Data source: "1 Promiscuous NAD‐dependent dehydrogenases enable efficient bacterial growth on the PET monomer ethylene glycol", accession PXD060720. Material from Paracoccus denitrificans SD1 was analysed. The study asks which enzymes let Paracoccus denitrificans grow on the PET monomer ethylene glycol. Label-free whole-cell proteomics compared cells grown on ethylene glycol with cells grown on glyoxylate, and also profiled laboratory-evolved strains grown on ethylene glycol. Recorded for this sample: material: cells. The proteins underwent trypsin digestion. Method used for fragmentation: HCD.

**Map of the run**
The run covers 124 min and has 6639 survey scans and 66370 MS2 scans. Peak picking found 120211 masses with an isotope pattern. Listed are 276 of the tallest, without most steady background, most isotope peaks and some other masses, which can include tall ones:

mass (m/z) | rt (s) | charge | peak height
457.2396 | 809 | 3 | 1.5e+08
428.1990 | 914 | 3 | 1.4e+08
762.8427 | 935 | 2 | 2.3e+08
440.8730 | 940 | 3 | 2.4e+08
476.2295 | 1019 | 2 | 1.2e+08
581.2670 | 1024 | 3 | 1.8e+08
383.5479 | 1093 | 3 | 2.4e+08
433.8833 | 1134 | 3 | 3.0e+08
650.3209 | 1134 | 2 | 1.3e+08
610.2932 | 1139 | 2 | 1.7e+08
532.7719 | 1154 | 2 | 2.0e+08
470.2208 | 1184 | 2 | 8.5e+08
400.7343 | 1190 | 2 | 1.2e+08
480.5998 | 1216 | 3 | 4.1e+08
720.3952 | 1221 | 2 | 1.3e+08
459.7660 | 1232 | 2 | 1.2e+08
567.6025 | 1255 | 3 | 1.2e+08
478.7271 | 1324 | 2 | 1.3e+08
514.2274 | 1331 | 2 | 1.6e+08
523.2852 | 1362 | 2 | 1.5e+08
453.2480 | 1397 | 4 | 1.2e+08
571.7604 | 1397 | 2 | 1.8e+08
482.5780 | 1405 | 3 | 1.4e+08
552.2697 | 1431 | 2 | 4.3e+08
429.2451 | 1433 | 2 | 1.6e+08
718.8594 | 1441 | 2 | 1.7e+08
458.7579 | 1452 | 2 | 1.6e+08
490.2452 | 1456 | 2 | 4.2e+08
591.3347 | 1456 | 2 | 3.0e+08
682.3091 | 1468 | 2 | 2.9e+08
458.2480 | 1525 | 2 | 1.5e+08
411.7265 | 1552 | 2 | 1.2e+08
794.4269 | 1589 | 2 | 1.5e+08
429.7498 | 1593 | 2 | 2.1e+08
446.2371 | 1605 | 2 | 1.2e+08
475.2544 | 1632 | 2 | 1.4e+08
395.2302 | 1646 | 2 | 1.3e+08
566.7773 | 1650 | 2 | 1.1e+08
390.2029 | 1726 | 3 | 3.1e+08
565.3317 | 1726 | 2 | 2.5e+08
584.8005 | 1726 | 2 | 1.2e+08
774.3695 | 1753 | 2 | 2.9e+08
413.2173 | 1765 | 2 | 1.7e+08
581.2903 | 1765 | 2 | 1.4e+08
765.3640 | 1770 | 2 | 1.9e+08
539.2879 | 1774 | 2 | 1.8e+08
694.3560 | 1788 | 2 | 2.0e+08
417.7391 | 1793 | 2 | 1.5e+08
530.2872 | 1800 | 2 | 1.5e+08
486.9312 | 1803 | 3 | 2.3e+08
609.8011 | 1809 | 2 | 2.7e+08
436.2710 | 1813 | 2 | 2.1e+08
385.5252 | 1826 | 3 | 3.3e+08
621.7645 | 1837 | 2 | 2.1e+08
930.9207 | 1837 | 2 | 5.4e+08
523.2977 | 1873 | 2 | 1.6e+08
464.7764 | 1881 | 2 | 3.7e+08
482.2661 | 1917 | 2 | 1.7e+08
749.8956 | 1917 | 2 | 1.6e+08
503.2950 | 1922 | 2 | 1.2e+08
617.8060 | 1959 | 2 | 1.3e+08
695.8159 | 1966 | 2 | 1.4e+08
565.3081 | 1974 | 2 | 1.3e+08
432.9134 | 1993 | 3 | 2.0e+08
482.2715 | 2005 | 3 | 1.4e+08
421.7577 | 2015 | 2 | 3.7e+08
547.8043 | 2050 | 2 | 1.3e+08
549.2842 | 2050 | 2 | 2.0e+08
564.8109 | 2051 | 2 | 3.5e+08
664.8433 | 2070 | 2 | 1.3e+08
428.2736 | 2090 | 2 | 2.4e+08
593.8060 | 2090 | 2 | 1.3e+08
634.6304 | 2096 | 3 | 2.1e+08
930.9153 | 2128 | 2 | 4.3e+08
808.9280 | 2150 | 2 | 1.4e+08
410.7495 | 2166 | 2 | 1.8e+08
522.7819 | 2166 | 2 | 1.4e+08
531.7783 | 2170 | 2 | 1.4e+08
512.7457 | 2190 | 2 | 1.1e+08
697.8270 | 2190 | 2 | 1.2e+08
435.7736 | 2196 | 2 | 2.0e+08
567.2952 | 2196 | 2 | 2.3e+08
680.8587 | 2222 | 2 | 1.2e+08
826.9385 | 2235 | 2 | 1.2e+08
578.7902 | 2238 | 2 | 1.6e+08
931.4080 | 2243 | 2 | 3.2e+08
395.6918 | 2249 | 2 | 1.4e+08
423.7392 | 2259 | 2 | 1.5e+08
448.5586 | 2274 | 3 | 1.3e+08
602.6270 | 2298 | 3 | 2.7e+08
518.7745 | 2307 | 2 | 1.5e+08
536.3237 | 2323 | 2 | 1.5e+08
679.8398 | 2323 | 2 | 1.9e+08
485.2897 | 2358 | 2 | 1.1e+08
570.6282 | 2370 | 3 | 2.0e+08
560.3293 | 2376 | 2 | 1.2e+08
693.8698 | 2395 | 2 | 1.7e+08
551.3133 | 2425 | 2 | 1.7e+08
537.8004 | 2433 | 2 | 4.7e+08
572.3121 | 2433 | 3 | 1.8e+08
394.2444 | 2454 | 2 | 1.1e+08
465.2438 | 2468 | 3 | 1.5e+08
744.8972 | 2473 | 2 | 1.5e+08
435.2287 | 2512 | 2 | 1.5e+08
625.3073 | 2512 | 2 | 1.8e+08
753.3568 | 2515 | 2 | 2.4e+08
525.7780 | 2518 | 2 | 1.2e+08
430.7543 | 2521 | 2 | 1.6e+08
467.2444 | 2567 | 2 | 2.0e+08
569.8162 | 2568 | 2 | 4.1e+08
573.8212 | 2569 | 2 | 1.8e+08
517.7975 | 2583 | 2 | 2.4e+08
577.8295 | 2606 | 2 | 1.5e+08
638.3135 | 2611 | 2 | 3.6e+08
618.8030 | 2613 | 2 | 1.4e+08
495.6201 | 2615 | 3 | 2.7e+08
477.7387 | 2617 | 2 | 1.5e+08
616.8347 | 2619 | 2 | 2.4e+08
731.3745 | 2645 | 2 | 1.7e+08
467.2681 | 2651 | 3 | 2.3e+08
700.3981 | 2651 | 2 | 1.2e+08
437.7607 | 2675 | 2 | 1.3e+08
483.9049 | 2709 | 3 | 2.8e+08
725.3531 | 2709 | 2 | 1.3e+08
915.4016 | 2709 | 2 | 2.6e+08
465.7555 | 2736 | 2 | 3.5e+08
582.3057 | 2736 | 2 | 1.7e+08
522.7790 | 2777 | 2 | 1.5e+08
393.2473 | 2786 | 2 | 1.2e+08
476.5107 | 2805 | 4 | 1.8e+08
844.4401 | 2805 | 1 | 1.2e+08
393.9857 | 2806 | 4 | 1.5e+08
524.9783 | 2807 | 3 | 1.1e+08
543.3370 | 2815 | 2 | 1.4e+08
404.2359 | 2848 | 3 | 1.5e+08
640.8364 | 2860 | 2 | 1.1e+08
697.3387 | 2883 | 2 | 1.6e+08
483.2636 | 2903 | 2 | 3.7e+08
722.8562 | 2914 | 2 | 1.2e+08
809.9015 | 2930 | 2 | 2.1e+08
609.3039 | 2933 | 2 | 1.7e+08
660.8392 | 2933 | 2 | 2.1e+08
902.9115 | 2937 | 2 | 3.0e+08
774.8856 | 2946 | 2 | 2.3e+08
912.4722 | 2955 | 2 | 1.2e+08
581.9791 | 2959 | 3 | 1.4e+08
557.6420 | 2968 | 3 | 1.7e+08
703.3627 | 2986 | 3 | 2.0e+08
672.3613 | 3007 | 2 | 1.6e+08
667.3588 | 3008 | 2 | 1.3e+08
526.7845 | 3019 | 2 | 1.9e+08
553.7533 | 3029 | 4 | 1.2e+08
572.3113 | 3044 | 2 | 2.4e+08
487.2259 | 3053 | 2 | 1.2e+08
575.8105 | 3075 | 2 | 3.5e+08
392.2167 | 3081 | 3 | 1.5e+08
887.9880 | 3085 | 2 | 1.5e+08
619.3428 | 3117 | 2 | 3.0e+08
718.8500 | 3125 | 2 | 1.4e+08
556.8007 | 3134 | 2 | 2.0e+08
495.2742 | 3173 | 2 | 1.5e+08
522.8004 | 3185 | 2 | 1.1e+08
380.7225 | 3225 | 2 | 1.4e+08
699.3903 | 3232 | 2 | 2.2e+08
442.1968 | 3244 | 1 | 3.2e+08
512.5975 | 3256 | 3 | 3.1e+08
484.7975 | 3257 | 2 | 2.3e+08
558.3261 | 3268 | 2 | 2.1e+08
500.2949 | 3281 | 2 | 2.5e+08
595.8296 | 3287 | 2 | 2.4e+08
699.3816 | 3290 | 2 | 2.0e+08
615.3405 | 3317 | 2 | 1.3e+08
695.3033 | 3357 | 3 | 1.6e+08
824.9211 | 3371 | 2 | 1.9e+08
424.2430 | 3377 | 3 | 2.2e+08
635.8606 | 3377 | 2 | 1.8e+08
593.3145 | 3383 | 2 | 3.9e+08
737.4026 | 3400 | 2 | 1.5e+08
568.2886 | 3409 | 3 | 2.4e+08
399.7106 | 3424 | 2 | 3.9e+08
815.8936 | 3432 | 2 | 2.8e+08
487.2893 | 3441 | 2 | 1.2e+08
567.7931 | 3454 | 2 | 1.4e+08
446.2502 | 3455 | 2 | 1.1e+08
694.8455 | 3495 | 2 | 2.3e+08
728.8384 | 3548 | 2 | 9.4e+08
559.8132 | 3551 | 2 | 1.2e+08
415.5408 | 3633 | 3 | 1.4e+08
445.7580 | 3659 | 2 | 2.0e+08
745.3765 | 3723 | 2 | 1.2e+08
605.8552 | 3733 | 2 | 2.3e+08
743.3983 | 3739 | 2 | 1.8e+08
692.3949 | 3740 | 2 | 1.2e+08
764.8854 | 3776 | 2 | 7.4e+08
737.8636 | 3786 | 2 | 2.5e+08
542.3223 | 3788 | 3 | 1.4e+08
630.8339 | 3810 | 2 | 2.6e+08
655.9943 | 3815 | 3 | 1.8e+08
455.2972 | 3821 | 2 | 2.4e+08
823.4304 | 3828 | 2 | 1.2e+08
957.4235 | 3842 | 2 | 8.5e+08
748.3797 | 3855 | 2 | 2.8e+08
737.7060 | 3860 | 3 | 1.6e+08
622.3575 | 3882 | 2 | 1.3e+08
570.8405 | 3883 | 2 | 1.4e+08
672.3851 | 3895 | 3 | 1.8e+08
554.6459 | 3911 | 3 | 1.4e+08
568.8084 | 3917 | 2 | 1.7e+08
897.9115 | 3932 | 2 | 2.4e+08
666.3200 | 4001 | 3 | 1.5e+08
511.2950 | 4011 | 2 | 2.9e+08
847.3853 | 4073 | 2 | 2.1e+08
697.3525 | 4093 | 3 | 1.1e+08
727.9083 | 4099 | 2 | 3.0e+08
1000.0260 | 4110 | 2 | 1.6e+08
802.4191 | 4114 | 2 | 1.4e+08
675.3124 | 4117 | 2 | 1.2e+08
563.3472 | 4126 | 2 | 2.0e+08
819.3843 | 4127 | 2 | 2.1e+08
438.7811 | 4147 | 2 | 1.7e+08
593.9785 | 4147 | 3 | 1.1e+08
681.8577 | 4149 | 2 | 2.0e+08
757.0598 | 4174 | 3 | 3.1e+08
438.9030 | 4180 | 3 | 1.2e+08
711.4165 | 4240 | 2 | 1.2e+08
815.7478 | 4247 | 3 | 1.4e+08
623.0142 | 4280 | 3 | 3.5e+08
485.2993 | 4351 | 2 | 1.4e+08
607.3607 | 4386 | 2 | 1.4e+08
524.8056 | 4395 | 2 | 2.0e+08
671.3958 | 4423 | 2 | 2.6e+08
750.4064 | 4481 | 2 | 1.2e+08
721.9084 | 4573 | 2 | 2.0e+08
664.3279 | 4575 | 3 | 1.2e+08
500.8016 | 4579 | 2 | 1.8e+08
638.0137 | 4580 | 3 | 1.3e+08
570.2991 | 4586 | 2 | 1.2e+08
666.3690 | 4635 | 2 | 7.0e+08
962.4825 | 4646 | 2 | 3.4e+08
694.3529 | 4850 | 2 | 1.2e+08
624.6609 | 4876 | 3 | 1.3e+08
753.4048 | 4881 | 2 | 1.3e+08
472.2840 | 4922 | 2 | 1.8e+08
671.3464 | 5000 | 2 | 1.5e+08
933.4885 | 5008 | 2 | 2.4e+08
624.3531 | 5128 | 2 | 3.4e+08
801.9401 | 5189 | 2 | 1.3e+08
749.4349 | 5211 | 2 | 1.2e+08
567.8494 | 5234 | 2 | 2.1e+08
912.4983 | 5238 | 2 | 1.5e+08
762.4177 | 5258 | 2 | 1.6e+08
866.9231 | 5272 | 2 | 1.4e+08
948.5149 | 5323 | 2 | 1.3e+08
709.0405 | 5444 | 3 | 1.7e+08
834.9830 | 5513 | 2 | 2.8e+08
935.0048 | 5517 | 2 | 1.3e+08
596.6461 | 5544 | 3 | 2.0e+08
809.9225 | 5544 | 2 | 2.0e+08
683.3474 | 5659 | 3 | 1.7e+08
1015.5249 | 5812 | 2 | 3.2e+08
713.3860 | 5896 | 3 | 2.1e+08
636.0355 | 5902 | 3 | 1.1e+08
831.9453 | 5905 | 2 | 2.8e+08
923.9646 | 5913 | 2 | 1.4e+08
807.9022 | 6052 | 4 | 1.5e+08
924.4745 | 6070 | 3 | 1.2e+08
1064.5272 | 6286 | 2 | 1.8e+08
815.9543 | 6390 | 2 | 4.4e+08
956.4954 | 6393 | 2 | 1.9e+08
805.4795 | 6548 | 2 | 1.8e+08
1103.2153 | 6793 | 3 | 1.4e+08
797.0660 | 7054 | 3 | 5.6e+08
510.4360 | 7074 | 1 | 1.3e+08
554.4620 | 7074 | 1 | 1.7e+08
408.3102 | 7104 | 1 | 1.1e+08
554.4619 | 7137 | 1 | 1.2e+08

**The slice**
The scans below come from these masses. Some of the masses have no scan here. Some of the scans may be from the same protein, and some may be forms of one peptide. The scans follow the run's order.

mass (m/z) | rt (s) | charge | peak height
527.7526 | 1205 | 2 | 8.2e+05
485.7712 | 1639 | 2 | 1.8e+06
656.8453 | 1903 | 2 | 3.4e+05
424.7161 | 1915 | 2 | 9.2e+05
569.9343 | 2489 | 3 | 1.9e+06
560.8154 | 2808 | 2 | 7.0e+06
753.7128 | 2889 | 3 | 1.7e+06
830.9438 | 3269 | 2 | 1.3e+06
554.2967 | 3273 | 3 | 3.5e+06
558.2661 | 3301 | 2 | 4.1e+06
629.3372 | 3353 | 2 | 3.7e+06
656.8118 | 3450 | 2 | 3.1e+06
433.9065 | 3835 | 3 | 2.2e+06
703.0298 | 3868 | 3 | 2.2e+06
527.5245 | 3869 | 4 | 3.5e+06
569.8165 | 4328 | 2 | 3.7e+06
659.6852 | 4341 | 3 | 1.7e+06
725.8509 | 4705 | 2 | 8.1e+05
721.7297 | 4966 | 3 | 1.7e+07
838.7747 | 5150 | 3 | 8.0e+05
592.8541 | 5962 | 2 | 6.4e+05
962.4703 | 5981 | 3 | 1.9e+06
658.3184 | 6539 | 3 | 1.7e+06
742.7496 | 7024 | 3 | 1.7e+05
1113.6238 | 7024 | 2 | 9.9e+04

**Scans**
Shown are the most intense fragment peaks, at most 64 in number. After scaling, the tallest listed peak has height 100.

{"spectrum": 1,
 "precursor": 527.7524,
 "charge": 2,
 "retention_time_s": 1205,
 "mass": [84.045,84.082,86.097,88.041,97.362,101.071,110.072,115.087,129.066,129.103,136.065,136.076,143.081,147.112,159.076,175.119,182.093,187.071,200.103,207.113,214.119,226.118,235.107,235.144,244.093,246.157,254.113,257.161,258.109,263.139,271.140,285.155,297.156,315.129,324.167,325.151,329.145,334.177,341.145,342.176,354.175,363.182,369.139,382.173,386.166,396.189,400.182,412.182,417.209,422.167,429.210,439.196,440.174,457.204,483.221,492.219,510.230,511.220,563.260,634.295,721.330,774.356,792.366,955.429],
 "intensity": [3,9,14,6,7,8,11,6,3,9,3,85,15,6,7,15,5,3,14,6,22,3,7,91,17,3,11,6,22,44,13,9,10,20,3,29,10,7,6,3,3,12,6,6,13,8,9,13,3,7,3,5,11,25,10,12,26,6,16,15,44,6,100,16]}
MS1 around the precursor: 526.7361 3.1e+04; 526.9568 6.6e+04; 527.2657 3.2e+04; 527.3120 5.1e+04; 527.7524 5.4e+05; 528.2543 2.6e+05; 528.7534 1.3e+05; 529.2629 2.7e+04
Labelled peaks: imm E-H2O (84.045); int(AA-CO) (115.087); imm Y (136.076); int(AA) (143.081); int(AS) (159.076); y1 (175.119); int(EG) (187.071); int(YA-CO) (207.113); int(YA) (235.107); a2 (235.144); int(AEG) (258.109); b2 (263.139); int(AAEG) (329.145); b3 (334.177); y3 (363.182); y4 (492.219); y5 (563.260); y6 (634.295); y7 (721.330); y8-H2O (774.356); y8 (792.366); y9 (955.429)
Top hit: VYASAAEGMR
P(correct): 0.99
Protein: Betaine aldehyde dehydrogenase (Pden_1897, A1B398)

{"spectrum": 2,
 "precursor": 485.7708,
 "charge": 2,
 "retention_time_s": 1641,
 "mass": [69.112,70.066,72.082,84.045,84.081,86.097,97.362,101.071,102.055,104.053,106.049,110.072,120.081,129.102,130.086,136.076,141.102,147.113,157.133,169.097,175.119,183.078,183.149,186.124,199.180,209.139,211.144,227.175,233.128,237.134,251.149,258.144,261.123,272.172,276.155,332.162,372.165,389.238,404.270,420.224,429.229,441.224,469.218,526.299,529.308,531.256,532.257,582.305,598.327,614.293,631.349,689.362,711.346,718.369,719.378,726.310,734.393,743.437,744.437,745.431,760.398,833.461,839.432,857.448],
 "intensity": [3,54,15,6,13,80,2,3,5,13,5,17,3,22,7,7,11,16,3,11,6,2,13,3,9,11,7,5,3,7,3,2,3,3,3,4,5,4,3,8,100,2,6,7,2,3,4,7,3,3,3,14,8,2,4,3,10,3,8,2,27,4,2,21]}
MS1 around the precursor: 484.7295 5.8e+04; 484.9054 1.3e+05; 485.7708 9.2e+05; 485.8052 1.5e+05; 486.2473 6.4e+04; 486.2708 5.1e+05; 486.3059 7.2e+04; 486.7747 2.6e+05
Labelled peaks: imm P (70.066); imm E-H2O (84.045); imm K-NH3 (84.081); imm L/I (86.097); imm E (102.055); imm H (110.072); y1-H2O (129.102); y1-NH3 (130.086); imm Y (136.076); int(PA-CO) (141.102); y1 (147.113); int(PA) (169.097); a2 (183.149); b2 (211.144); int(HL) (251.149); y2-H2O (258.144); y2 (276.155); int(PAY) (332.162); int(AYH) (372.165); y3 (389.238); y7-H2O^2+ (420.224); y7^2+ (429.229); int(PAYH) (469.218); y4 (526.299); b5 (582.305); y5 (689.362); int(PAYHLE) (711.346); y6 (760.398); y7 (857.448)
Top hit: LPAYHLEK
P(correct): 0.99
Protein: Nicotinate phosphoribosyltransferase (pncB, A1B0C0)

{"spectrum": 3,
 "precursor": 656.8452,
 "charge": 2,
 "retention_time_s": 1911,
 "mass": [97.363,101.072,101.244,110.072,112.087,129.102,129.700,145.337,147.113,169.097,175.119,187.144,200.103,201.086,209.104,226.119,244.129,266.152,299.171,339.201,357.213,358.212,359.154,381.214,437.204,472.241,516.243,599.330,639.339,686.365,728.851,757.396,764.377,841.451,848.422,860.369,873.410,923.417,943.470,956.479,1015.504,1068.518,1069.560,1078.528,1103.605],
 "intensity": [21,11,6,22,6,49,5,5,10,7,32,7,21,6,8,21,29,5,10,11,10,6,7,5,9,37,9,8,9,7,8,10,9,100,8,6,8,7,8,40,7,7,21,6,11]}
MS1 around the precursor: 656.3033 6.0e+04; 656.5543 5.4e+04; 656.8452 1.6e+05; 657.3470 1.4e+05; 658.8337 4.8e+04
Labelled peaks: imm Q (101.072); imm R-NH3 (112.087); y1 (175.119); int(AQ) (200.103); b2-H2O (226.119); b2 (244.129); b3-H2O (339.201); b3 (357.213); b4 (472.241); y10^2+ (599.330); y7 (841.451); y8 (956.479); y9 (1069.560)
Top hit: DKLDPEQLAQR
P(correct): 0.99
Protein: Replication-associated recombination protein A (Pden_0788, A1B056)

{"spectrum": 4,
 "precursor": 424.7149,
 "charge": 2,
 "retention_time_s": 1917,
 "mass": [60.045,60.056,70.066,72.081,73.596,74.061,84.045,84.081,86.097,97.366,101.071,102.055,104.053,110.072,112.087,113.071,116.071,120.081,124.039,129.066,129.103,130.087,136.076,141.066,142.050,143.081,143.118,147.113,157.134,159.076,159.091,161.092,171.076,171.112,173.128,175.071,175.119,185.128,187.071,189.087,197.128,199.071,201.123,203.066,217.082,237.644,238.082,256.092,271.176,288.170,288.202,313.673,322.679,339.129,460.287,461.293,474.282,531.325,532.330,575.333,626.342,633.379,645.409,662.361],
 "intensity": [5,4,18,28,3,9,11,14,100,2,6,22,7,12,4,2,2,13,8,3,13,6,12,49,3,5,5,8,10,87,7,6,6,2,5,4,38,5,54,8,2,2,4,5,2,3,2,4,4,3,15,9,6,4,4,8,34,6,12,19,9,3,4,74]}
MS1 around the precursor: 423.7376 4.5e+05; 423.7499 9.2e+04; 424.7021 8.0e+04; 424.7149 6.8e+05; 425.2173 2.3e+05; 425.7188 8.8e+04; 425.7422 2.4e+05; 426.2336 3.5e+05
Labelled peaks: imm S (60.045); imm T (74.061); imm E-H2O (84.045); imm L/I (86.097); imm E (102.055); imm R-NH3 (112.087); a2 (159.076); imm W (159.091); int(ST-CO) (161.092); int(ST-H2O) (171.076); y1 (175.119); b2 (187.071); int(ST) (189.087); int(ES-H2O) (199.071); int(ES) (217.082); b3-H2O (256.092); y2-NH3 (271.176); y4^2+ (288.170); y2 (288.202); y5-H2O^2+ (322.679); y3 (474.282); y4 (575.333); y5 (662.361)
Top hit: GESTWLR
P(correct): 0.99
Protein: Nicotinate phosphoribosyltransferase (pncB, A1B0C0)

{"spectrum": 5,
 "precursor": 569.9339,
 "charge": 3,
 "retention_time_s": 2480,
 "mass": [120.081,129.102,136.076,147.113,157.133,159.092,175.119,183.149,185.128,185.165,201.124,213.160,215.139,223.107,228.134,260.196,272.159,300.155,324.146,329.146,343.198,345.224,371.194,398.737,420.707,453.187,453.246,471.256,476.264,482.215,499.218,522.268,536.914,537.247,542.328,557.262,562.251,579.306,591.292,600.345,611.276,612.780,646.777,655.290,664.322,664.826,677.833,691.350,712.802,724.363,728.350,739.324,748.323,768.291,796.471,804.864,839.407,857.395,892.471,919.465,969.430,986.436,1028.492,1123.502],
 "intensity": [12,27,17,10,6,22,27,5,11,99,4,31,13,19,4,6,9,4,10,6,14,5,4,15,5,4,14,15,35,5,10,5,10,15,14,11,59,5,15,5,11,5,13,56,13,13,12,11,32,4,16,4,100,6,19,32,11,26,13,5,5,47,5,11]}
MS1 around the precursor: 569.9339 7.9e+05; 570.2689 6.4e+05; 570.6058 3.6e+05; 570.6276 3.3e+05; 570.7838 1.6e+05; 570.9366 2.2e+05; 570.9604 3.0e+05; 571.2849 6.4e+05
Labelled peaks: int(LA-CO) (157.133); imm W (159.092); y1 (175.119); int(LA) (185.128); a2 (185.165); b2 (213.160); int(LAD) (300.155); int(WH) (324.146); int(WHE) (453.187); y4 (476.264); y12^3+ (499.218); y13^3+ (536.914); y13^3+ isotope (537.247); y9^2+ (562.251); y5 (591.292); y10-NH3^2+ (646.777); y10^2+ (655.290); y11^2+ (712.802); y6 (728.350); y12-H2O^2+ (739.324); y12^2+ (748.323); y13^2+ (804.864); y7 (857.395); y8 (986.436); y9 (1123.502)
Top hit: VLADWHEEHDGMLR
P(correct): 0.99
Protein: Nicotinate phosphoribosyltransferase (pncB, A1B0C0)

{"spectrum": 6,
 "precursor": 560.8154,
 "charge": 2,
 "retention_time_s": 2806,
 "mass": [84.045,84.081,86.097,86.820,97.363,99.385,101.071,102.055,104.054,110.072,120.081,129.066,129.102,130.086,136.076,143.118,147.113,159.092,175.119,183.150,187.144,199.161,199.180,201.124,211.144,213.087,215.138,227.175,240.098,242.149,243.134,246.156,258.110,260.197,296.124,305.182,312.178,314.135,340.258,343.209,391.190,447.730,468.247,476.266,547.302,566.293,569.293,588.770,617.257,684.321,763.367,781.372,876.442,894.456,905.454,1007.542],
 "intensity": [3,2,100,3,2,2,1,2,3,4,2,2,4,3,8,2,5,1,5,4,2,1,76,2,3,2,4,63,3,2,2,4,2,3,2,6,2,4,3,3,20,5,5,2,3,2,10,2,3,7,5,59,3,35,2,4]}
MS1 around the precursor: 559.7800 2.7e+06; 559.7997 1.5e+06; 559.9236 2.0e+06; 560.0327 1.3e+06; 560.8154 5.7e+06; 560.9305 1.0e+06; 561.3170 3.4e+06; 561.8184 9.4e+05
Labelled peaks: imm K-NH3 (84.081); imm L/I (86.097); y1-H2O (129.102); y1-NH3 (130.086); imm Y (136.076); y1 (147.113); int(LP-CO) (183.150); a2 (199.180); int(LP) (211.144); int(PD) (213.087); b2 (227.175); int(PDT-H2O) (296.124); y3 (305.182); int(PDT) (314.135); b3 (340.258); y7^2+ (391.190); y8^2+ (447.730); y4 (468.247); y5 (569.293); y6 (684.321); y7-H2O (763.367); y7 (781.372); y8-H2O (876.442); y8 (894.456); y9 (1007.542)
Top hit: IILPDTYGTK
P(correct): 0.99
Protein: Nicotinate phosphoribosyltransferase (pncB, A1B0C0)

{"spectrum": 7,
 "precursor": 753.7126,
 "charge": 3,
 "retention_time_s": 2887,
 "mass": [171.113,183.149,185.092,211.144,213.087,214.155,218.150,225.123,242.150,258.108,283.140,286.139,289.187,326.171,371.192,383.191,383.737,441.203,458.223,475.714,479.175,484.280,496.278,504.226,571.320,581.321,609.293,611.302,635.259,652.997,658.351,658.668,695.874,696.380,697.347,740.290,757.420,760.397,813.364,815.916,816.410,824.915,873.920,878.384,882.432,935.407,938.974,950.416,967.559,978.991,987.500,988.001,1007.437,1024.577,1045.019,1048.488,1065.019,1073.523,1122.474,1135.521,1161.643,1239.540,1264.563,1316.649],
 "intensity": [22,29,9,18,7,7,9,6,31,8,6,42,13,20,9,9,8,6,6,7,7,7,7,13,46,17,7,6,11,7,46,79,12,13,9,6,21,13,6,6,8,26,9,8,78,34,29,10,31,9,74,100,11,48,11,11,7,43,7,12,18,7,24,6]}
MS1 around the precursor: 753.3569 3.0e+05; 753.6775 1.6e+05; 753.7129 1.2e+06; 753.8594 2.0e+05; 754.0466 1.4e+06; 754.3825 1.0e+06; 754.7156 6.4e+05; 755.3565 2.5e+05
Labelled peaks: b2 (171.113); int(PL-CO) (183.149); int(SP) (185.092); int(PL) (211.144); int(DP) (213.087); y2 (218.150); int(PGQ) (283.140); b3 (286.139); y3 (289.187); int(DPL) (326.171); b4 (383.191); y10^2+ (484.280); b5 (496.278); y6 (571.320); y12^2+ (581.321); b6 (611.302); y7 (658.351); y19^3+ (658.668); y14^2+ (695.874); y14^2+ isotope (696.380); y8 (757.420); y15^2+ (760.397); y16-H2O^2+ (815.916); y16-NH3^2+ (816.410); y16^2+ (824.915); y17-NH3^2+ (873.920); y17^2+ (882.432); y18^2+ (938.974); y10 (967.559); y19-NH3^2+ (978.991); y19^2+ (987.500); y19^2+ isotope (988.001); y11 (1024.577); y20^2+ (1045.019); y21-NH3^2+ (1065.019); y21^2+ (1073.523); y12 (1161.643)
Top hit: IGDPLDEETQHGPIVSPGQAAK
P(correct): 0.99
Protein: Betaine aldehyde dehydrogenase (Pden_1897, A1B398)

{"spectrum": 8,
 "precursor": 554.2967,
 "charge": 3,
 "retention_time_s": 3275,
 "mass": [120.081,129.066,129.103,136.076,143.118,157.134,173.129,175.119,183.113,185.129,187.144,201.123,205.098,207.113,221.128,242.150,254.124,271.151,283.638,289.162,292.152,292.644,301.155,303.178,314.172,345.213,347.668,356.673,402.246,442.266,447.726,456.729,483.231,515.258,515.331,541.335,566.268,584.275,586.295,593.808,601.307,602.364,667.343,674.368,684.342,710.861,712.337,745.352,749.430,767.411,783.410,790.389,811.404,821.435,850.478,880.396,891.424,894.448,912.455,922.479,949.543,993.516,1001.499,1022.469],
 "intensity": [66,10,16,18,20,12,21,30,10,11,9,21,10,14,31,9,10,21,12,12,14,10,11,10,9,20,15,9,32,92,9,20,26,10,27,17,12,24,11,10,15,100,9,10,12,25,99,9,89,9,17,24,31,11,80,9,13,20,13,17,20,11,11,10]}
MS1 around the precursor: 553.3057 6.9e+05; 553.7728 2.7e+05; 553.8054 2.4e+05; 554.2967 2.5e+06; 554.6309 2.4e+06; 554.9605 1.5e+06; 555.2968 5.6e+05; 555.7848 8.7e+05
Labelled peaks: imm F (120.081); int(VT-CO) (173.129); y1 (175.119); int(VT-H2O) (183.113); int(VT) (201.123); b2-NH3 (254.124); b2 (271.151); b5-H2O^2+ (283.638); y2 (289.162); b5^2+ (292.644); b6-H2O^2+ (347.668); b6^2+ (356.673); y3 (402.246); b8-H2O^2+ (447.726); b8^2+ (456.729); b4 (483.231); y4 (515.331); b5-H2O (566.268); b5 (584.275); y5 (602.364); a6 (684.342); b6 (712.337); y6 (749.430); a7 (783.410); b7 (811.404); y7 (850.478); b8-H2O (894.448); b8 (912.455); y8 (949.543)
Top hit: NRPDTQVTFSLINR
P(correct): 0.99
Protein: Nicotinate phosphoribosyltransferase (pncB, A1B0C0)

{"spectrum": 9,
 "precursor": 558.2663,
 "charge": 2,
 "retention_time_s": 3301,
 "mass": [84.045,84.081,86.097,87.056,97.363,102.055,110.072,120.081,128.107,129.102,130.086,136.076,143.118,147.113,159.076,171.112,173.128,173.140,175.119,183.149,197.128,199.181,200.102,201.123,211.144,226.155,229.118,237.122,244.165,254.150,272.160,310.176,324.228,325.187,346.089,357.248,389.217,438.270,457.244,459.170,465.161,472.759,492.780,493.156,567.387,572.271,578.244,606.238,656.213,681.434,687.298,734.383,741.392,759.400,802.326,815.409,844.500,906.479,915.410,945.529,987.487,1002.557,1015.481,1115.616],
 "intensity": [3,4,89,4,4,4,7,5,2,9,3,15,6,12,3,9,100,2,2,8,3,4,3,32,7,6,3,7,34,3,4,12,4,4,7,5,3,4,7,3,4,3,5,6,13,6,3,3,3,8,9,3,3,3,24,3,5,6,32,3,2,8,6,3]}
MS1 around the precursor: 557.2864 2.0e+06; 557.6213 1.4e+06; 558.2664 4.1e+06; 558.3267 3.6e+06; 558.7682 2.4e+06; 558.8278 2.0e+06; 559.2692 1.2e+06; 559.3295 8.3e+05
Labelled peaks: imm K-NH3 (84.081); imm L/I (86.097); imm F (120.081); y1-H2O (129.102); y1-NH3 (130.086); imm Y (136.076); y1 (147.113); a2 (173.128); b2 (201.123); int(ID) (229.118); y2 (310.176); int(DDD) (346.089); y3 (457.244); int(IDDD) (459.170); int(DDDF) (493.156); y4 (572.271); y5 (687.298); y6 (802.326); y7 (915.410)
Top hit: SLIDDDFYK
P(correct): 0.99
Protein: Nicotinate phosphoribosyltransferase (pncB, A1B0C0)
Looks chimeric with: LGTYNPLLPK, charge 2, m/z 558.33; its peaks: b2 (171.112); y2 (244.165); b3 (272.160); y3 (357.248); y5 (567.387); y6 (681.434); b7 (759.400); y9 (1002.557)

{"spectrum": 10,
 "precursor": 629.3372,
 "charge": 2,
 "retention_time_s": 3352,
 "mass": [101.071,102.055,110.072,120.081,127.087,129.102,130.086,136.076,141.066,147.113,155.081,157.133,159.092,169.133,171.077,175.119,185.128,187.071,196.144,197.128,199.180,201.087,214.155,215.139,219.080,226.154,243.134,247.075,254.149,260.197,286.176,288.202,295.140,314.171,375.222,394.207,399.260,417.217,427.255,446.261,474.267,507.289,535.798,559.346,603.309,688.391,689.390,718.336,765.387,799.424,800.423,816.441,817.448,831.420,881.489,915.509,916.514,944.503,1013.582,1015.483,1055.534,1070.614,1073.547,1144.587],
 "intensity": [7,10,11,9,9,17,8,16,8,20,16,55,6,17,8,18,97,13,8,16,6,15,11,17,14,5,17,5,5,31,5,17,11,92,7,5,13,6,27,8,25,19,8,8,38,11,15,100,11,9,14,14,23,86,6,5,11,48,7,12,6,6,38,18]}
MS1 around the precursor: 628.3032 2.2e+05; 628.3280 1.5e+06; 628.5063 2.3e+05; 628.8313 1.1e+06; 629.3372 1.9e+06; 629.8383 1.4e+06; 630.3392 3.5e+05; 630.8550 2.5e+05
Labelled peaks: imm E (102.055); a2 (157.133); y1 (175.119); b2 (185.128); int(AE) (201.087); int(EL-CO) (215.139); int(EL) (243.134); a3 (286.176); y2 (288.202); b3 (314.171); a4 (399.260); b4 (427.255); y4 (474.267); y5 (603.309); y6 (718.336); y7 (831.420); y8 (944.503); y9-H2O (1055.534); y9 (1073.547); y10 (1144.587)
Top hit: LAELIDEGELR
P(correct): 0.99
Protein: Nicotinate phosphoribosyltransferase (pncB, A1B0C0)
Looks chimeric with: ADGPVQEIADLK, charge 2, m/z 628.33; its peaks: y1 (147.113); b2 (187.071); y2 (260.197); y3 (375.222); y4 (446.261); y5 (559.346); y6 (688.391); y7 (816.441); y8 (915.509)

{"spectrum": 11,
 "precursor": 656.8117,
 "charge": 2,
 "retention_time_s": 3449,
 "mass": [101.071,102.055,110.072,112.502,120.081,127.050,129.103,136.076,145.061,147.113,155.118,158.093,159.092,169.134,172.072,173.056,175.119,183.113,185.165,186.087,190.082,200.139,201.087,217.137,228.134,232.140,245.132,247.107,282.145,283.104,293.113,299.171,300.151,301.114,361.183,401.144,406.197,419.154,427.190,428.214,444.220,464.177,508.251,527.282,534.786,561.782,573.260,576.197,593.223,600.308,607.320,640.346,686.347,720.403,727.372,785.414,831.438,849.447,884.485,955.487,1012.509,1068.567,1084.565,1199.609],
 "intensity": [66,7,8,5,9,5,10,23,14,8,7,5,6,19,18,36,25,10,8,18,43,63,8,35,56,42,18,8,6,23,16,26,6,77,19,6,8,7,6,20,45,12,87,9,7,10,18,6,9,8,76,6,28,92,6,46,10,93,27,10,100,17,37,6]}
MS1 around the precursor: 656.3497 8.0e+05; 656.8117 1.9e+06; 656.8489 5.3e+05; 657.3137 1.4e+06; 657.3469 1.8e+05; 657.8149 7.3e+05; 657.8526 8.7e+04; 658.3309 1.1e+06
Labelled peaks: imm Q (101.071); imm E (102.055); imm F (120.081); imm Y (136.076); a2 (145.061); y1-NH3 (158.093); b2 (173.056); y1 (175.119); int(GQ) (186.087); y2 (232.140); b3-H2O (283.104); int(YE) (293.113); b3 (301.114); y3 (361.183); int(YEL) (406.197); b4 (464.177); y4 (508.251); y9-H2O^2+ (561.782); b5-NH3 (576.197); b5 (593.223); y5 (607.320); y6 (720.403); y7-H2O (831.438); y7 (849.447); y8 (1012.509)
Top hit: DGQYELVFEGR
P(correct): 0.99
Protein: Nicotinate phosphoribosyltransferase (pncB, A1B0C0)
Looks chimeric with: NLAEVVLEPGDR, charge 2, m/z 656.35; its peaks: b2 (228.134); b3 (299.171); b4 (428.214); y4 (444.220); b5 (527.282); y5 (573.260); y6 (686.347); y7 (785.414); y8 (884.485); y10 (1084.565)

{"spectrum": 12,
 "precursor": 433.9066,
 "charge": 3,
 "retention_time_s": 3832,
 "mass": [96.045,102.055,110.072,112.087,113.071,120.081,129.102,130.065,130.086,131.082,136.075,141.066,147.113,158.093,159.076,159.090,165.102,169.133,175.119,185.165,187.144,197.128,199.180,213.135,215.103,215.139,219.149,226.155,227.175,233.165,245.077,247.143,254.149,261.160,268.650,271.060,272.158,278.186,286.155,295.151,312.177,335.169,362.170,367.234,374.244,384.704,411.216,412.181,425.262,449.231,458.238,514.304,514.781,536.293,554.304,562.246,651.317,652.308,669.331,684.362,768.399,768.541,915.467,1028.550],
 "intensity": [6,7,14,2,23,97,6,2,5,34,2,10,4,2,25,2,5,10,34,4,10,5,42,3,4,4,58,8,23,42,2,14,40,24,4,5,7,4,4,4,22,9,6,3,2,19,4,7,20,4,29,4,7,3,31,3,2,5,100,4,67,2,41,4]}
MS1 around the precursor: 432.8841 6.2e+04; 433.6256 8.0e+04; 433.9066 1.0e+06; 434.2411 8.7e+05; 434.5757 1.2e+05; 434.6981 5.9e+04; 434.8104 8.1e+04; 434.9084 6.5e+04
Labelled peaks: imm E (102.055); imm H (110.072); imm R-NH3 (112.087); imm F (120.081); a2 (131.082); b2-H2O (141.066); y1-NH3 (158.093); b2 (159.076); y1 (175.119); int(TL-CO) (187.144); int(TL-H2O) (197.128); int(LL-CO) (199.180); y3^2+ (213.135); int(VD) (215.103); int(TL) (215.139); int(FV-CO) (219.149); int(LL) (227.175); int(LF-CO) (233.165); int(DE) (245.077); int(FV) (247.143); b3-H2O (254.149); int(LF) (261.160); y4-H2O^2+ (268.650); b3 (272.158); y2-NH3 (295.151); y2 (312.177); y5^2+ (335.169); int(FVD) (362.170); b4-H2O (367.234); int(LLF) (374.244); y6^2+ (384.704); y3 (425.262); y7-H2O^2+ (449.231); y7^2+ (458.238); b5-H2O (514.304); y8^2+ (514.781); y4-H2O (536.293); y4 (554.304); y5-H2O (651.317); y5-NH3 (652.308); y5 (669.331); y6 (768.399); y7 (915.467); y8 (1028.550)
Top hit: GTLLFVDEIHR
P(correct): 0.99
Protein: Replication-associated recombination protein A (Pden_0788, A1B056)

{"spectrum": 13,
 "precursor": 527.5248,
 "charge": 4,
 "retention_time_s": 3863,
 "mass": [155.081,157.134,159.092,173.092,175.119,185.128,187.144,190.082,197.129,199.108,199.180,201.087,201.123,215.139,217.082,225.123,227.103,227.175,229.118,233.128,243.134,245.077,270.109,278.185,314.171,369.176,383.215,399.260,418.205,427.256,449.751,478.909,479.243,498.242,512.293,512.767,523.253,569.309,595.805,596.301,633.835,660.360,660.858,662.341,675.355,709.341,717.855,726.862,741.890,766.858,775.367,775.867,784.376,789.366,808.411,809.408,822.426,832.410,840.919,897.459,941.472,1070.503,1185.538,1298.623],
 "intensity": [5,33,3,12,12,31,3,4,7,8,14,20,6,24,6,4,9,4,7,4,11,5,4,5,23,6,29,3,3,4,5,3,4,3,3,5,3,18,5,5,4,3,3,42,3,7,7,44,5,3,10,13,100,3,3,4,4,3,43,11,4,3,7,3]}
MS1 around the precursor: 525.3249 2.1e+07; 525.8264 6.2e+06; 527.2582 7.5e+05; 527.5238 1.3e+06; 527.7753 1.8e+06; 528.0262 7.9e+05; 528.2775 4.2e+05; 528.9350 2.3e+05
Against scan 10, the neutral mass is about 849.41 Da heavier. The peaks in common include scan 10's b2, b3, b4 and y1.
Labelled peaks: a2 (157.134); int(AE-CO) (173.092); y1 (175.119); b2 (185.128); int(LI-CO) (199.180); int(AE) (201.087); int(ID-CO) (201.123); int(EL-CO) (215.139); int(DE-CO) (217.082); int(EL-H2O) (225.123); int(LI) (227.175); int(ID) (229.118); int(EL) (243.134); int(DE) (245.077); b3 (314.171); y3 (383.215); a4 (399.260); b4 (427.256); y4 (498.242); y8^2+ (512.767); y13^3+ (523.253); y9^2+ (569.309); y10^2+ (633.835); y11^2+ (662.341); y12-H2O^2+ (717.855); y12^2+ (726.862); y13-H2O^2+ (775.367); y13-NH3^2+ (775.867); y13^2+ (784.376); y14-NH3^2+ (832.410); y14^2+ (840.919); y15^2+ (897.459)
Top hit: LAELIDEGELREQLDHAR
P(correct): 0.99
Protein: Nicotinate phosphoribosyltransferase (pncB, A1B0C0)

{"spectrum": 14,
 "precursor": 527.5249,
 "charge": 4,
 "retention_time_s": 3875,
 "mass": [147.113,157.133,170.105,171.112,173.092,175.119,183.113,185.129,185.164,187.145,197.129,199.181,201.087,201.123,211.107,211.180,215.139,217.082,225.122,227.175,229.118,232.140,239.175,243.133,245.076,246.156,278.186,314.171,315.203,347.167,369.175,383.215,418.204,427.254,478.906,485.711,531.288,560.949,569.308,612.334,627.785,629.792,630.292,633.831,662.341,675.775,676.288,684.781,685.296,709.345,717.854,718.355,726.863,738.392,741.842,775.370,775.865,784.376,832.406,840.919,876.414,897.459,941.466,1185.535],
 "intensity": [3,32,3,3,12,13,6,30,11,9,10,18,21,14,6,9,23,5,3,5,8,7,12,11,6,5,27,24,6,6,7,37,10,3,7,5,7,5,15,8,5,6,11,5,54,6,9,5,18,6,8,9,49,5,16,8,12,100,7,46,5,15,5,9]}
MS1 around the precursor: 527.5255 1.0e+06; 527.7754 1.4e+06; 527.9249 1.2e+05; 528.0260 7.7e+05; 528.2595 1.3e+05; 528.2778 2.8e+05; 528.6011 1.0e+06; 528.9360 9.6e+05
Same precursor as scan 13 and at about the same time. Shared peaks include that scan's y3, y9^2+, y10^2+, y11^2+, y12^2+, y13^2+, y14^2+ and y15^2+.
Labelled peaks: a2 (157.133); int(AE-CO) (173.092); y1 (175.119); b2 (185.129); int(LI-CO) (199.181); int(AE) (201.087); int(ID-CO) (201.123); int(EL-CO) (215.139); int(DE-CO) (217.082); int(EL-H2O) (225.122); int(LI) (227.175); int(ID) (229.118); int(EL) (243.133); int(DE) (245.076); y2 (246.156); b3 (314.171); y3 (383.215); b4 (427.254); y14^3+ (560.949); y9^2+ (569.308); y10^2+ (633.831); y11^2+ (662.341); y12-H2O^2+ (717.854); y12-NH3^2+ (718.355); y12^2+ (726.863); y13-H2O^2+ (775.370); y13-NH3^2+ (775.865); y13^2+ (784.376); y14-NH3^2+ (832.406); y14^2+ (840.919); y15^2+ (897.459)
Top hit: LAELIDEGELREQLDHAR
P(correct): 0.99
Protein: Nicotinate phosphoribosyltransferase (pncB, A1B0C0)

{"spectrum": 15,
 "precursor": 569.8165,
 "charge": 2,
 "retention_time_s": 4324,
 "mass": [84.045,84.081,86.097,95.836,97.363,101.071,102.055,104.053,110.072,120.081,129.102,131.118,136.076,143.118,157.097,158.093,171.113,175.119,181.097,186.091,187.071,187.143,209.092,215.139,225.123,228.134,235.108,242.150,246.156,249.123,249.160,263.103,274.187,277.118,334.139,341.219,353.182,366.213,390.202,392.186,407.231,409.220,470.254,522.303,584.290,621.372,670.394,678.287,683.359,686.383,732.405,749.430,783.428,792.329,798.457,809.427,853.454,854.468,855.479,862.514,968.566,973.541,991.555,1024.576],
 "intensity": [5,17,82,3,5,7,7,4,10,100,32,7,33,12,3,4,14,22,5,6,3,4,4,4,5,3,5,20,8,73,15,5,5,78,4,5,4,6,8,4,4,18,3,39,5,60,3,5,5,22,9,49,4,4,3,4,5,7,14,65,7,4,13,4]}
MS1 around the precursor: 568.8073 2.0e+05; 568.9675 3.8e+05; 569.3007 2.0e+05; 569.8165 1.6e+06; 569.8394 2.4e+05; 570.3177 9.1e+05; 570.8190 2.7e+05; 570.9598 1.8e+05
Labelled peaks: imm E-H2O (84.045); imm L/I (86.097); imm Q (101.071); imm E (102.055); imm F (120.081); imm Y (136.076); y1-NH3 (158.093); y1 (175.119); int(QV) (228.134); int(YA) (235.108); int(LQ) (242.150); y2 (246.156); a2 (249.123); b2 (277.118); int(LQV) (341.219); b3 (390.202); y3 (409.220); y4 (522.303); y5 (621.372); y6-NH3 (732.405); y6 (749.430); y7 (862.514); y8-H2O (973.541); y8 (991.555)
Top hit: FELQVLYAR
P(correct): 0.99
Protein: Nicotinate phosphoribosyltransferase (pncB, A1B0C0)

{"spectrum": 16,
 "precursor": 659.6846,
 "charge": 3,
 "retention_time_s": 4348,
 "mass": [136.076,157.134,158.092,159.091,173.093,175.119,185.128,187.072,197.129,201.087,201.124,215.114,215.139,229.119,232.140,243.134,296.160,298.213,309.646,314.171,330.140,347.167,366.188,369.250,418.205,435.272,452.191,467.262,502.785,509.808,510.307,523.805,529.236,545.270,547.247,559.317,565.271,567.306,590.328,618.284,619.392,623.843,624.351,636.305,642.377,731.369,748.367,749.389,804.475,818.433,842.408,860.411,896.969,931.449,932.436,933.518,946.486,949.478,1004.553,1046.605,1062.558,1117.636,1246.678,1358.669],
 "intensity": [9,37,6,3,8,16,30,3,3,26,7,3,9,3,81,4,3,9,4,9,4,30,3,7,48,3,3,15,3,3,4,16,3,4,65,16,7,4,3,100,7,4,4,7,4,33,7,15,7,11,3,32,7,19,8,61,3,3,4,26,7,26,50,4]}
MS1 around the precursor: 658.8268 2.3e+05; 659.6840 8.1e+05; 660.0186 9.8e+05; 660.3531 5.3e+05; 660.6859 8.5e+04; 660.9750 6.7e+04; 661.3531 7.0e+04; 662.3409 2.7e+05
Labelled peaks: a2 (157.134); y1-NH3 (158.092); int(AE-CO) (173.093); y1 (175.119); b2 (185.128); int(AE) (201.087); y2-NH3 (215.114); int(EL-CO) (215.139); y2 (232.140); int(EL) (243.134); int(ELA-H2O) (296.160); b3 (298.213); int(ELA) (314.171); b4 (369.250); int(LAIH) (435.272); int(HGQE) (452.191); b9^2+ (467.262); b10^2+ (523.805); y5-NH3 (529.236); b11^2+ (559.317); b6 (619.392); b12^2+ (623.843); b12^2+ isotope (624.351); b8 (804.475); y8-NH3 (842.408); b9 (933.518); b10 (1046.605); b11 (1117.636); b12 (1246.678)
Top hit: ALLAIHGQELAELAEANGR selected as M+1
P(correct): 0.90
Protein: Homoserine dehydrogenase (Pden_3678, A1B8A1)

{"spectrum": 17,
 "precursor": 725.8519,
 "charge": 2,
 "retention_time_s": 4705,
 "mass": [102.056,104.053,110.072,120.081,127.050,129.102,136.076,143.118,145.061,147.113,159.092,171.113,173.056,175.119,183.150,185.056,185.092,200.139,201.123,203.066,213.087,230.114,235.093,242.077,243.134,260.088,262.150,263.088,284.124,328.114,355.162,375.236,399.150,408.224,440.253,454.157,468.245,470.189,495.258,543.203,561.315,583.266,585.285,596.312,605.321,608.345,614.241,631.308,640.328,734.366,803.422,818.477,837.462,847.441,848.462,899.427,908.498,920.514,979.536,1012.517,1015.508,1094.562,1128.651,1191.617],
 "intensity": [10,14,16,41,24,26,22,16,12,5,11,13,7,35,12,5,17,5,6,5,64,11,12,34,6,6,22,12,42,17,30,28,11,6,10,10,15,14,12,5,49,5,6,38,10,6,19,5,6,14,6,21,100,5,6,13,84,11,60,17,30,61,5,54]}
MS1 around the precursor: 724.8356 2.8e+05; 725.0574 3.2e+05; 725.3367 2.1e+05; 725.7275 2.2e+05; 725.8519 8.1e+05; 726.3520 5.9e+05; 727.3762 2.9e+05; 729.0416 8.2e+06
Labelled peaks: b2-H2O (127.050); imm Y (136.076); b2 (145.061); imm W (159.092); y1 (175.119); int(SD-H2O) (185.056); int(DP-CO) (185.092); int(LS) (201.123); int(SD) (203.066); int(DP) (213.087); b3-H2O (242.077); b3 (260.088); y2 (262.150); int(PDA) (284.124); int(DPD) (328.114); int(PDAA) (355.162); y3 (375.236); int(DPDA) (399.150); b5-H2O (454.157); int(PDAAL) (468.245); b6 (543.203); y4 (561.315); y10^2+ (596.312); b7 (614.241); int(PDAALY) (631.308); y6 (837.462); y7 (908.498); y8 (979.536); y9 (1094.562); y10 (1191.617)
Top hit: GSDPDAALYWLSR
P(correct): 0.99
Protein: Replication-associated recombination protein A (Pden_0788, A1B056)
Looks chimeric with: GLMAKPNGEIIETPIISNFK, charge 3, m/z 724.73; its peaks: y1 (147.113); b2 (171.113); y3 (408.224); y4 (495.258); y5 (608.345); y7 (818.477)

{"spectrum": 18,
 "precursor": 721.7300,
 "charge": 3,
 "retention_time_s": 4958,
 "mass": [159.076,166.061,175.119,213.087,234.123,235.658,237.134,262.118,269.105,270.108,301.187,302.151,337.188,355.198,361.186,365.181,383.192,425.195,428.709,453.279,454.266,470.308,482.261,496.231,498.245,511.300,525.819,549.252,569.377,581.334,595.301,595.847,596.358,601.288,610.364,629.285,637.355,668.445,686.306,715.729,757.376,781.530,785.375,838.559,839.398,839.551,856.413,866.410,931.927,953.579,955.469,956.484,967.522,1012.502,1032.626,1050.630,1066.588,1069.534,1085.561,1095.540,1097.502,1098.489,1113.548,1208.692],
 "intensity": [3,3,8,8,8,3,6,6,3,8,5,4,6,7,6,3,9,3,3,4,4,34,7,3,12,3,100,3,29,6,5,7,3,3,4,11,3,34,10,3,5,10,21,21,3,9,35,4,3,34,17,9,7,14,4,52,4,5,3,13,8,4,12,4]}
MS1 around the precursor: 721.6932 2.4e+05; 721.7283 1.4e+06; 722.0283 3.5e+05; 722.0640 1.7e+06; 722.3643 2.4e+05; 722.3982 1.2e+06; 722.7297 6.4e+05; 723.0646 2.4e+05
Labelled peaks: no ion series assigned
Top hit: no peptide assigned
A peptide near this m/z would explain some peaks: NFVHMGVAVGTPNGLVVPVVR, charge 3, m/z 721.40; its peaks: y1 (175.119); b2 (262.118); b3 (361.186); y4 (470.308); b4 (498.245); y5 (569.377); b5 (629.285); y6 (668.445); b6 (686.306); y7 (781.530); b7 (785.375); b8 (856.413); b10 (1012.502); b11 (1113.548)

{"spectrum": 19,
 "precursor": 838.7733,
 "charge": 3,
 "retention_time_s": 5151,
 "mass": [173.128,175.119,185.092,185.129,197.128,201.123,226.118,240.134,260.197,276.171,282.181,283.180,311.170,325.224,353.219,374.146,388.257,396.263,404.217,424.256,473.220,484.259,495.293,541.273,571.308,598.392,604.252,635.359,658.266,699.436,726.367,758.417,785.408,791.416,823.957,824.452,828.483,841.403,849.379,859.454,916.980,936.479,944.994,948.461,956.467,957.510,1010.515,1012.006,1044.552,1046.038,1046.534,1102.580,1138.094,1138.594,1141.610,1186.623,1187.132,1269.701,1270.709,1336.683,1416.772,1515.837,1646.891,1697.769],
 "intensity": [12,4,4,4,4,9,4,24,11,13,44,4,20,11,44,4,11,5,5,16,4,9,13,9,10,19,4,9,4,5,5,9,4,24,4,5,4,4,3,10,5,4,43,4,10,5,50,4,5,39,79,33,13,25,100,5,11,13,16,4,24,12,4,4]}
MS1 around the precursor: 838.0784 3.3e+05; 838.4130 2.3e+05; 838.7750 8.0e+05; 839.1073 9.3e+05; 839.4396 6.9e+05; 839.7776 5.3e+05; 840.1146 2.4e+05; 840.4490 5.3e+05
Labelled peaks: int(PS) (185.092); int(AL) (185.129); b3 (240.134); y2 (260.197); int(FK) (276.171); int(PAL) (282.181); b4 (311.170); int(APAL) (353.219); int(AMGN) (374.146); y4 (388.257); a5 (396.263); b5 (424.256); int(PALAM) (484.259); b6 (495.293); y11^2+ (571.308); y6 (598.392); y12^2+ (635.359); y7 (699.436); y14^2+ (758.417); y23^3+ (791.416); y15^2+ (823.957); y15^2+ isotope (824.452); y8 (828.483); y16^2+ (859.454); y18-NH3^2+ (936.479); y18^2+ (944.994); y9 (957.510); y19^2+ (1010.515); y10 (1044.552); y20^2+ (1046.038); y20^2+ isotope (1046.534); y21^2+ (1102.580); y22^2+ (1138.094); y22^2+ isotope (1138.594); y11 (1141.610); y23^2+ (1186.623); y23^2+ isotope (1187.132); y12 (1269.701); y12 isotope (1270.709); y13 (1416.772); y14 (1515.837); y15 (1646.891)
Top hit: AAPALAMGNAMVFKPSEETPLGALK
P(correct): 0.99
Protein: Betaine aldehyde dehydrogenase (Pden_1897, A1B398)

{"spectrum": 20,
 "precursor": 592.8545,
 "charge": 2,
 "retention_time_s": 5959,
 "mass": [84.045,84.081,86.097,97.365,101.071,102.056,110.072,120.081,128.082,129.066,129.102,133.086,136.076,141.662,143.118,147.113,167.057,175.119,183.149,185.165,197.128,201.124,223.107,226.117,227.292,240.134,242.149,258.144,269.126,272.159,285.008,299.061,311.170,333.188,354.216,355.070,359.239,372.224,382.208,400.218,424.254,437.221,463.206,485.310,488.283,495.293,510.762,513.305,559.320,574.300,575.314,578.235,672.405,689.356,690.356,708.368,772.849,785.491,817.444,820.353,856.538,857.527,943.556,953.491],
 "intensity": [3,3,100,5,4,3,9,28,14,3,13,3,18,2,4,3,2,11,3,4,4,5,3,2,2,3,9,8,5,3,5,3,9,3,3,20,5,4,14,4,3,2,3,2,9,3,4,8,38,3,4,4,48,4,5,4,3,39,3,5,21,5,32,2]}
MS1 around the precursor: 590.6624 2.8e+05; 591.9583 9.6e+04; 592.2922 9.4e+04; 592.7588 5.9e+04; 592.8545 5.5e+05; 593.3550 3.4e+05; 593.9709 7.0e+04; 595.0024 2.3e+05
Labelled peaks: imm E-H2O (84.045); imm L/I (86.097); a2 (101.071); imm E (102.056); b2 (129.066); y1 (175.119); int(LS) (201.124); int(GLS-H2O) (240.134); b3 (242.149); int(GLS) (258.144); int(LSA) (272.159); b4-H2O (311.170); y3 (359.239); a5 (372.224); b5-H2O (382.208); b5 (400.218); a6 (485.310); y4 (488.283); b6-H2O (495.293); b6 (513.305); y5 (559.320); y6 (672.405); y7 (785.491); y8 (856.538); y9 (943.556)
Top hit: AGLSALIAEIAR
P(correct): 0.99
Protein: histidine kinase (Pden_3093, A1B6N0)

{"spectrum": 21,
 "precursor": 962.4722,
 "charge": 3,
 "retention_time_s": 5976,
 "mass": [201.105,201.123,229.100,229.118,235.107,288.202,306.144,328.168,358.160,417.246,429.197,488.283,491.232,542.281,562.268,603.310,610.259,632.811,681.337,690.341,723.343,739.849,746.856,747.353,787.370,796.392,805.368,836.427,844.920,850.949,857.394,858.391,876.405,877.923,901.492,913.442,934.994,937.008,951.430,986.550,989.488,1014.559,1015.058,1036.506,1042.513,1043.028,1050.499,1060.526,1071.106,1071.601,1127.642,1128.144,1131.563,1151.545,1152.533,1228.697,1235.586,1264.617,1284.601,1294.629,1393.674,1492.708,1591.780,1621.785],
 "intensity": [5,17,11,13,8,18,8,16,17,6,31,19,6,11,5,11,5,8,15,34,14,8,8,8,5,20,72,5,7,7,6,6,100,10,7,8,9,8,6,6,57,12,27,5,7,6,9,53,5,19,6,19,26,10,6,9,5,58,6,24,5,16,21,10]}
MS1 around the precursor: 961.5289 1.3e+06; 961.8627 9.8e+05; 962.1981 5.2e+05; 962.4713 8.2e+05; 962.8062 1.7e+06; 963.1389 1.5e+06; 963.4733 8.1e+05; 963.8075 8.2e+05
Labelled peaks: int(PM-CO) (201.105); a2 (201.123); int(PM) (229.100); b2 (229.118); int(YA) (235.107); y2 (288.202); int(YAA) (306.144); int(PMV) (328.168); b3 (358.160); y3 (417.246); b4 (429.197); y4 (488.283); int(PMVY) (491.232); b5 (542.281); int(PMVYA) (562.268); y5 (603.310); b12^2+ (632.811); b13^2+ (681.337); y6 (690.341); b14^2+ (746.856); b14^2+ isotope (747.353); b15^2+ (796.392); y7 (805.368); y8-H2O (858.391); y8 (876.405); b16^2+ (877.923); b17^2+ (913.442); y9 (989.488); y19^2+ (1036.506); y10-H2O (1042.513); y10 (1060.526); y11 (1131.563); b12 (1264.617); y12 (1294.629); b14 (1492.708); b15 (1591.780); y15 (1621.785)
Top hit: DIEAIGTNAHELPMVYAALADSDAELR
P(correct): 0.99
Protein: Nicotinate phosphoribosyltransferase (pncB, A1B0C0)

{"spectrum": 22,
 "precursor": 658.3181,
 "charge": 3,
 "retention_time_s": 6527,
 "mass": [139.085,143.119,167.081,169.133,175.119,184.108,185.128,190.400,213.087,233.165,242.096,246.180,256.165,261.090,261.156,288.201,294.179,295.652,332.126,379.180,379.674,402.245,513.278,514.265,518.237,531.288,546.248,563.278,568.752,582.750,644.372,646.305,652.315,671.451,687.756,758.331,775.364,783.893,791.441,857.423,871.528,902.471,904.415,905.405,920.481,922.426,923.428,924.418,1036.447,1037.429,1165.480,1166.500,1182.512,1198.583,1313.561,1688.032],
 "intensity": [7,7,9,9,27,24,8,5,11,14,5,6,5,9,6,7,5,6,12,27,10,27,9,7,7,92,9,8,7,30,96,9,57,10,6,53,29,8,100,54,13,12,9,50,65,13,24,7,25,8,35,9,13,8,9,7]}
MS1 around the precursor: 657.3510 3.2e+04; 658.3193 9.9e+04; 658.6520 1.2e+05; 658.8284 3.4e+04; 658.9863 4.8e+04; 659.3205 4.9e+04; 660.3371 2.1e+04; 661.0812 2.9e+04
Labelled peaks: y1 (175.119); int(PD) (213.087); b2-H2O (242.096); int(ME) (261.090); y2 (288.201); a3 (379.180); b6-NH3^2+ (379.674); y3 (402.245); y4-H2O (513.278); y4-NH3 (514.265); b8-H2O^2+ (518.237); y4 (531.288); b4-NH3 (546.248); b4 (563.278); b9-H2O^2+ (582.750); y5 (644.372); parent-H2O^3+ (652.315); b6-NH3 (758.331); b6 (775.364); y12^2+ (783.893); y6 (791.441); y13^2+ (857.423); y7-H2O (902.471); b7-H2O (904.415); b7-NH3 (905.405); y7 (920.481); b7 (922.426); b8-NH3 (1036.447); b9-NH3 (1165.480); b9 (1182.512); y9 (1198.583)
Top hit: QMFRPDFMEFLENLR
P(correct): 0.99
Protein: Nicotinate phosphoribosyltransferase (pncB, A1B0C0)

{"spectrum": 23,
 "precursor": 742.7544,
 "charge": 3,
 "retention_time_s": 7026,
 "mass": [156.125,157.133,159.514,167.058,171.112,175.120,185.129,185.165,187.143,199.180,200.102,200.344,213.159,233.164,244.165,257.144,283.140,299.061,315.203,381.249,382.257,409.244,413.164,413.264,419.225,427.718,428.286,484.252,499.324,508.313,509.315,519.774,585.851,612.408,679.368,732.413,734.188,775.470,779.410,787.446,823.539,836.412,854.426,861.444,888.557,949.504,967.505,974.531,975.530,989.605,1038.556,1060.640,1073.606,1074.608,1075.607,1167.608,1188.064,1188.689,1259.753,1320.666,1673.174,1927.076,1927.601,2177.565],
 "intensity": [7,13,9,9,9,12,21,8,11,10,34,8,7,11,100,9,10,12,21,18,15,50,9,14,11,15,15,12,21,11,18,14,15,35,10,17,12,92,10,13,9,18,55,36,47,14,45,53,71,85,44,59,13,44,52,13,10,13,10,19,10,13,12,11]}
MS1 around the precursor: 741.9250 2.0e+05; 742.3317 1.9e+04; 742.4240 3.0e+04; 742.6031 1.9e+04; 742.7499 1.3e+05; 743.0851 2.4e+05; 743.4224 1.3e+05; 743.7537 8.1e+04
Labelled peaks: int(LA-CO) (157.133); b2 (171.112); int(LA) (185.129); int(AQ) (200.102); y2 (244.165); y3 (315.203); int(PEGE) (413.164); y4 (428.286); y5 (499.324); y11-H2O^2+ (585.851); y6 (612.408); y7 (775.470); b9-H2O (836.412); b9 (854.426); y8 (888.557); b10-H2O (949.504); b10 (967.505); y9 (989.605); b11 (1038.556); y10 (1060.640); y11 (1188.689); b14-H2O (1320.666)
Top hit: LGSPEGELALAQATIYLALAPK
P(correct): 0.90
Protein: Replication-associated recombination protein A (Pden_0788, A1B056)

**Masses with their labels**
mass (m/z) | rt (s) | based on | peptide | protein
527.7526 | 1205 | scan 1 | VYASAAEGMR | Betaine aldehyde dehydrogenase (A1B398)
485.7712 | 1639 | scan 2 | LPAYHLEK | pncB
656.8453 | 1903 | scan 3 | DKLDPEQLAQR | Replication-associated recombination protein A (A1B056)
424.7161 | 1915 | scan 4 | GESTWLR | pncB
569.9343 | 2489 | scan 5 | VLADWHEEHDGMLR | pncB
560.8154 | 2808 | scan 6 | IILPDTYGTK | pncB
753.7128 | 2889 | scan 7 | IGDPLDEETQHGPIVSPGQAAK | Betaine aldehyde dehydrogenase (A1B398)
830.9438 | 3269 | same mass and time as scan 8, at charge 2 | NRPDTQVTFSLINR | pncB
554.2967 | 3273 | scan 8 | NRPDTQVTFSLINR | pncB
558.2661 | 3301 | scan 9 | SLIDDDFYK | pncB
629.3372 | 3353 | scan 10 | LAELIDEGELR | pncB
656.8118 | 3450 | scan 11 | DGQYELVFEGR | pncB
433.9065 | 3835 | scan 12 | GTLLFVDEIHR | Replication-associated recombination protein A (A1B056)
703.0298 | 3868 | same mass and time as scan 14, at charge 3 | LAELIDEGELREQLDHAR | pncB
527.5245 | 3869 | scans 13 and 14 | LAELIDEGELREQLDHAR | pncB
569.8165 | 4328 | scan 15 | FELQVLYAR | pncB
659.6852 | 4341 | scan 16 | ALLAIHGQELAELAEANGR selected as M+1 | Homoserine dehydrogenase (A1B8A1)
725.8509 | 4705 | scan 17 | GSDPDAALYWLSR | Replication-associated recombination protein A (A1B056)
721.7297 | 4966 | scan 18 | no label | -
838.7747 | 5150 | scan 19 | AAPALAMGNAMVFKPSEETPLGALK | Betaine aldehyde dehydrogenase (A1B398)
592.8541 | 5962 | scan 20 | AGLSALIAEIAR | histidine kinase (A1B6N0)
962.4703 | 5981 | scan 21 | DIEAIGTNAHELPMVYAALADSDAELR | pncB
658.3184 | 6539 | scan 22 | QMFRPDFMEFLENLR | pncB
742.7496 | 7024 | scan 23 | LGSPEGELALAQATIYLALAPK | Replication-associated recombination protein A (A1B056)
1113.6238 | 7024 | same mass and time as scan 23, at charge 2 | LGSPEGELALAQATIYLALAPK | Replication-associated recombination protein A (A1B056)

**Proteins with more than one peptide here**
- Scans 1, 7 and 19: 3 peptides of Betaine aldehyde dehydrogenase (Pden_1897, A1B398). These scans cover residues 163-187, 236-245 and 313-334 of its 481 residues.
- Scans 2, 4, 5, 6, 8, 9, 10, 11, 13, 14, 15, 21 and 22: 12 peptides of Nicotinate phosphoribosyltransferase (pncB, A1B0C0). These scans cover residues 24-32, 42-55, 61-78, 85-91, 100-122, 124-134, 164-172, 236-262 and 268-291 of its 435 residues.
- Scans 3, 12, 17 and 23: 4 peptides of Replication-associated recombination protein A (Pden_0788, A1B056). These scans cover residues 113-123, 226-236, 264-276 and 320-341 of its 442 residues.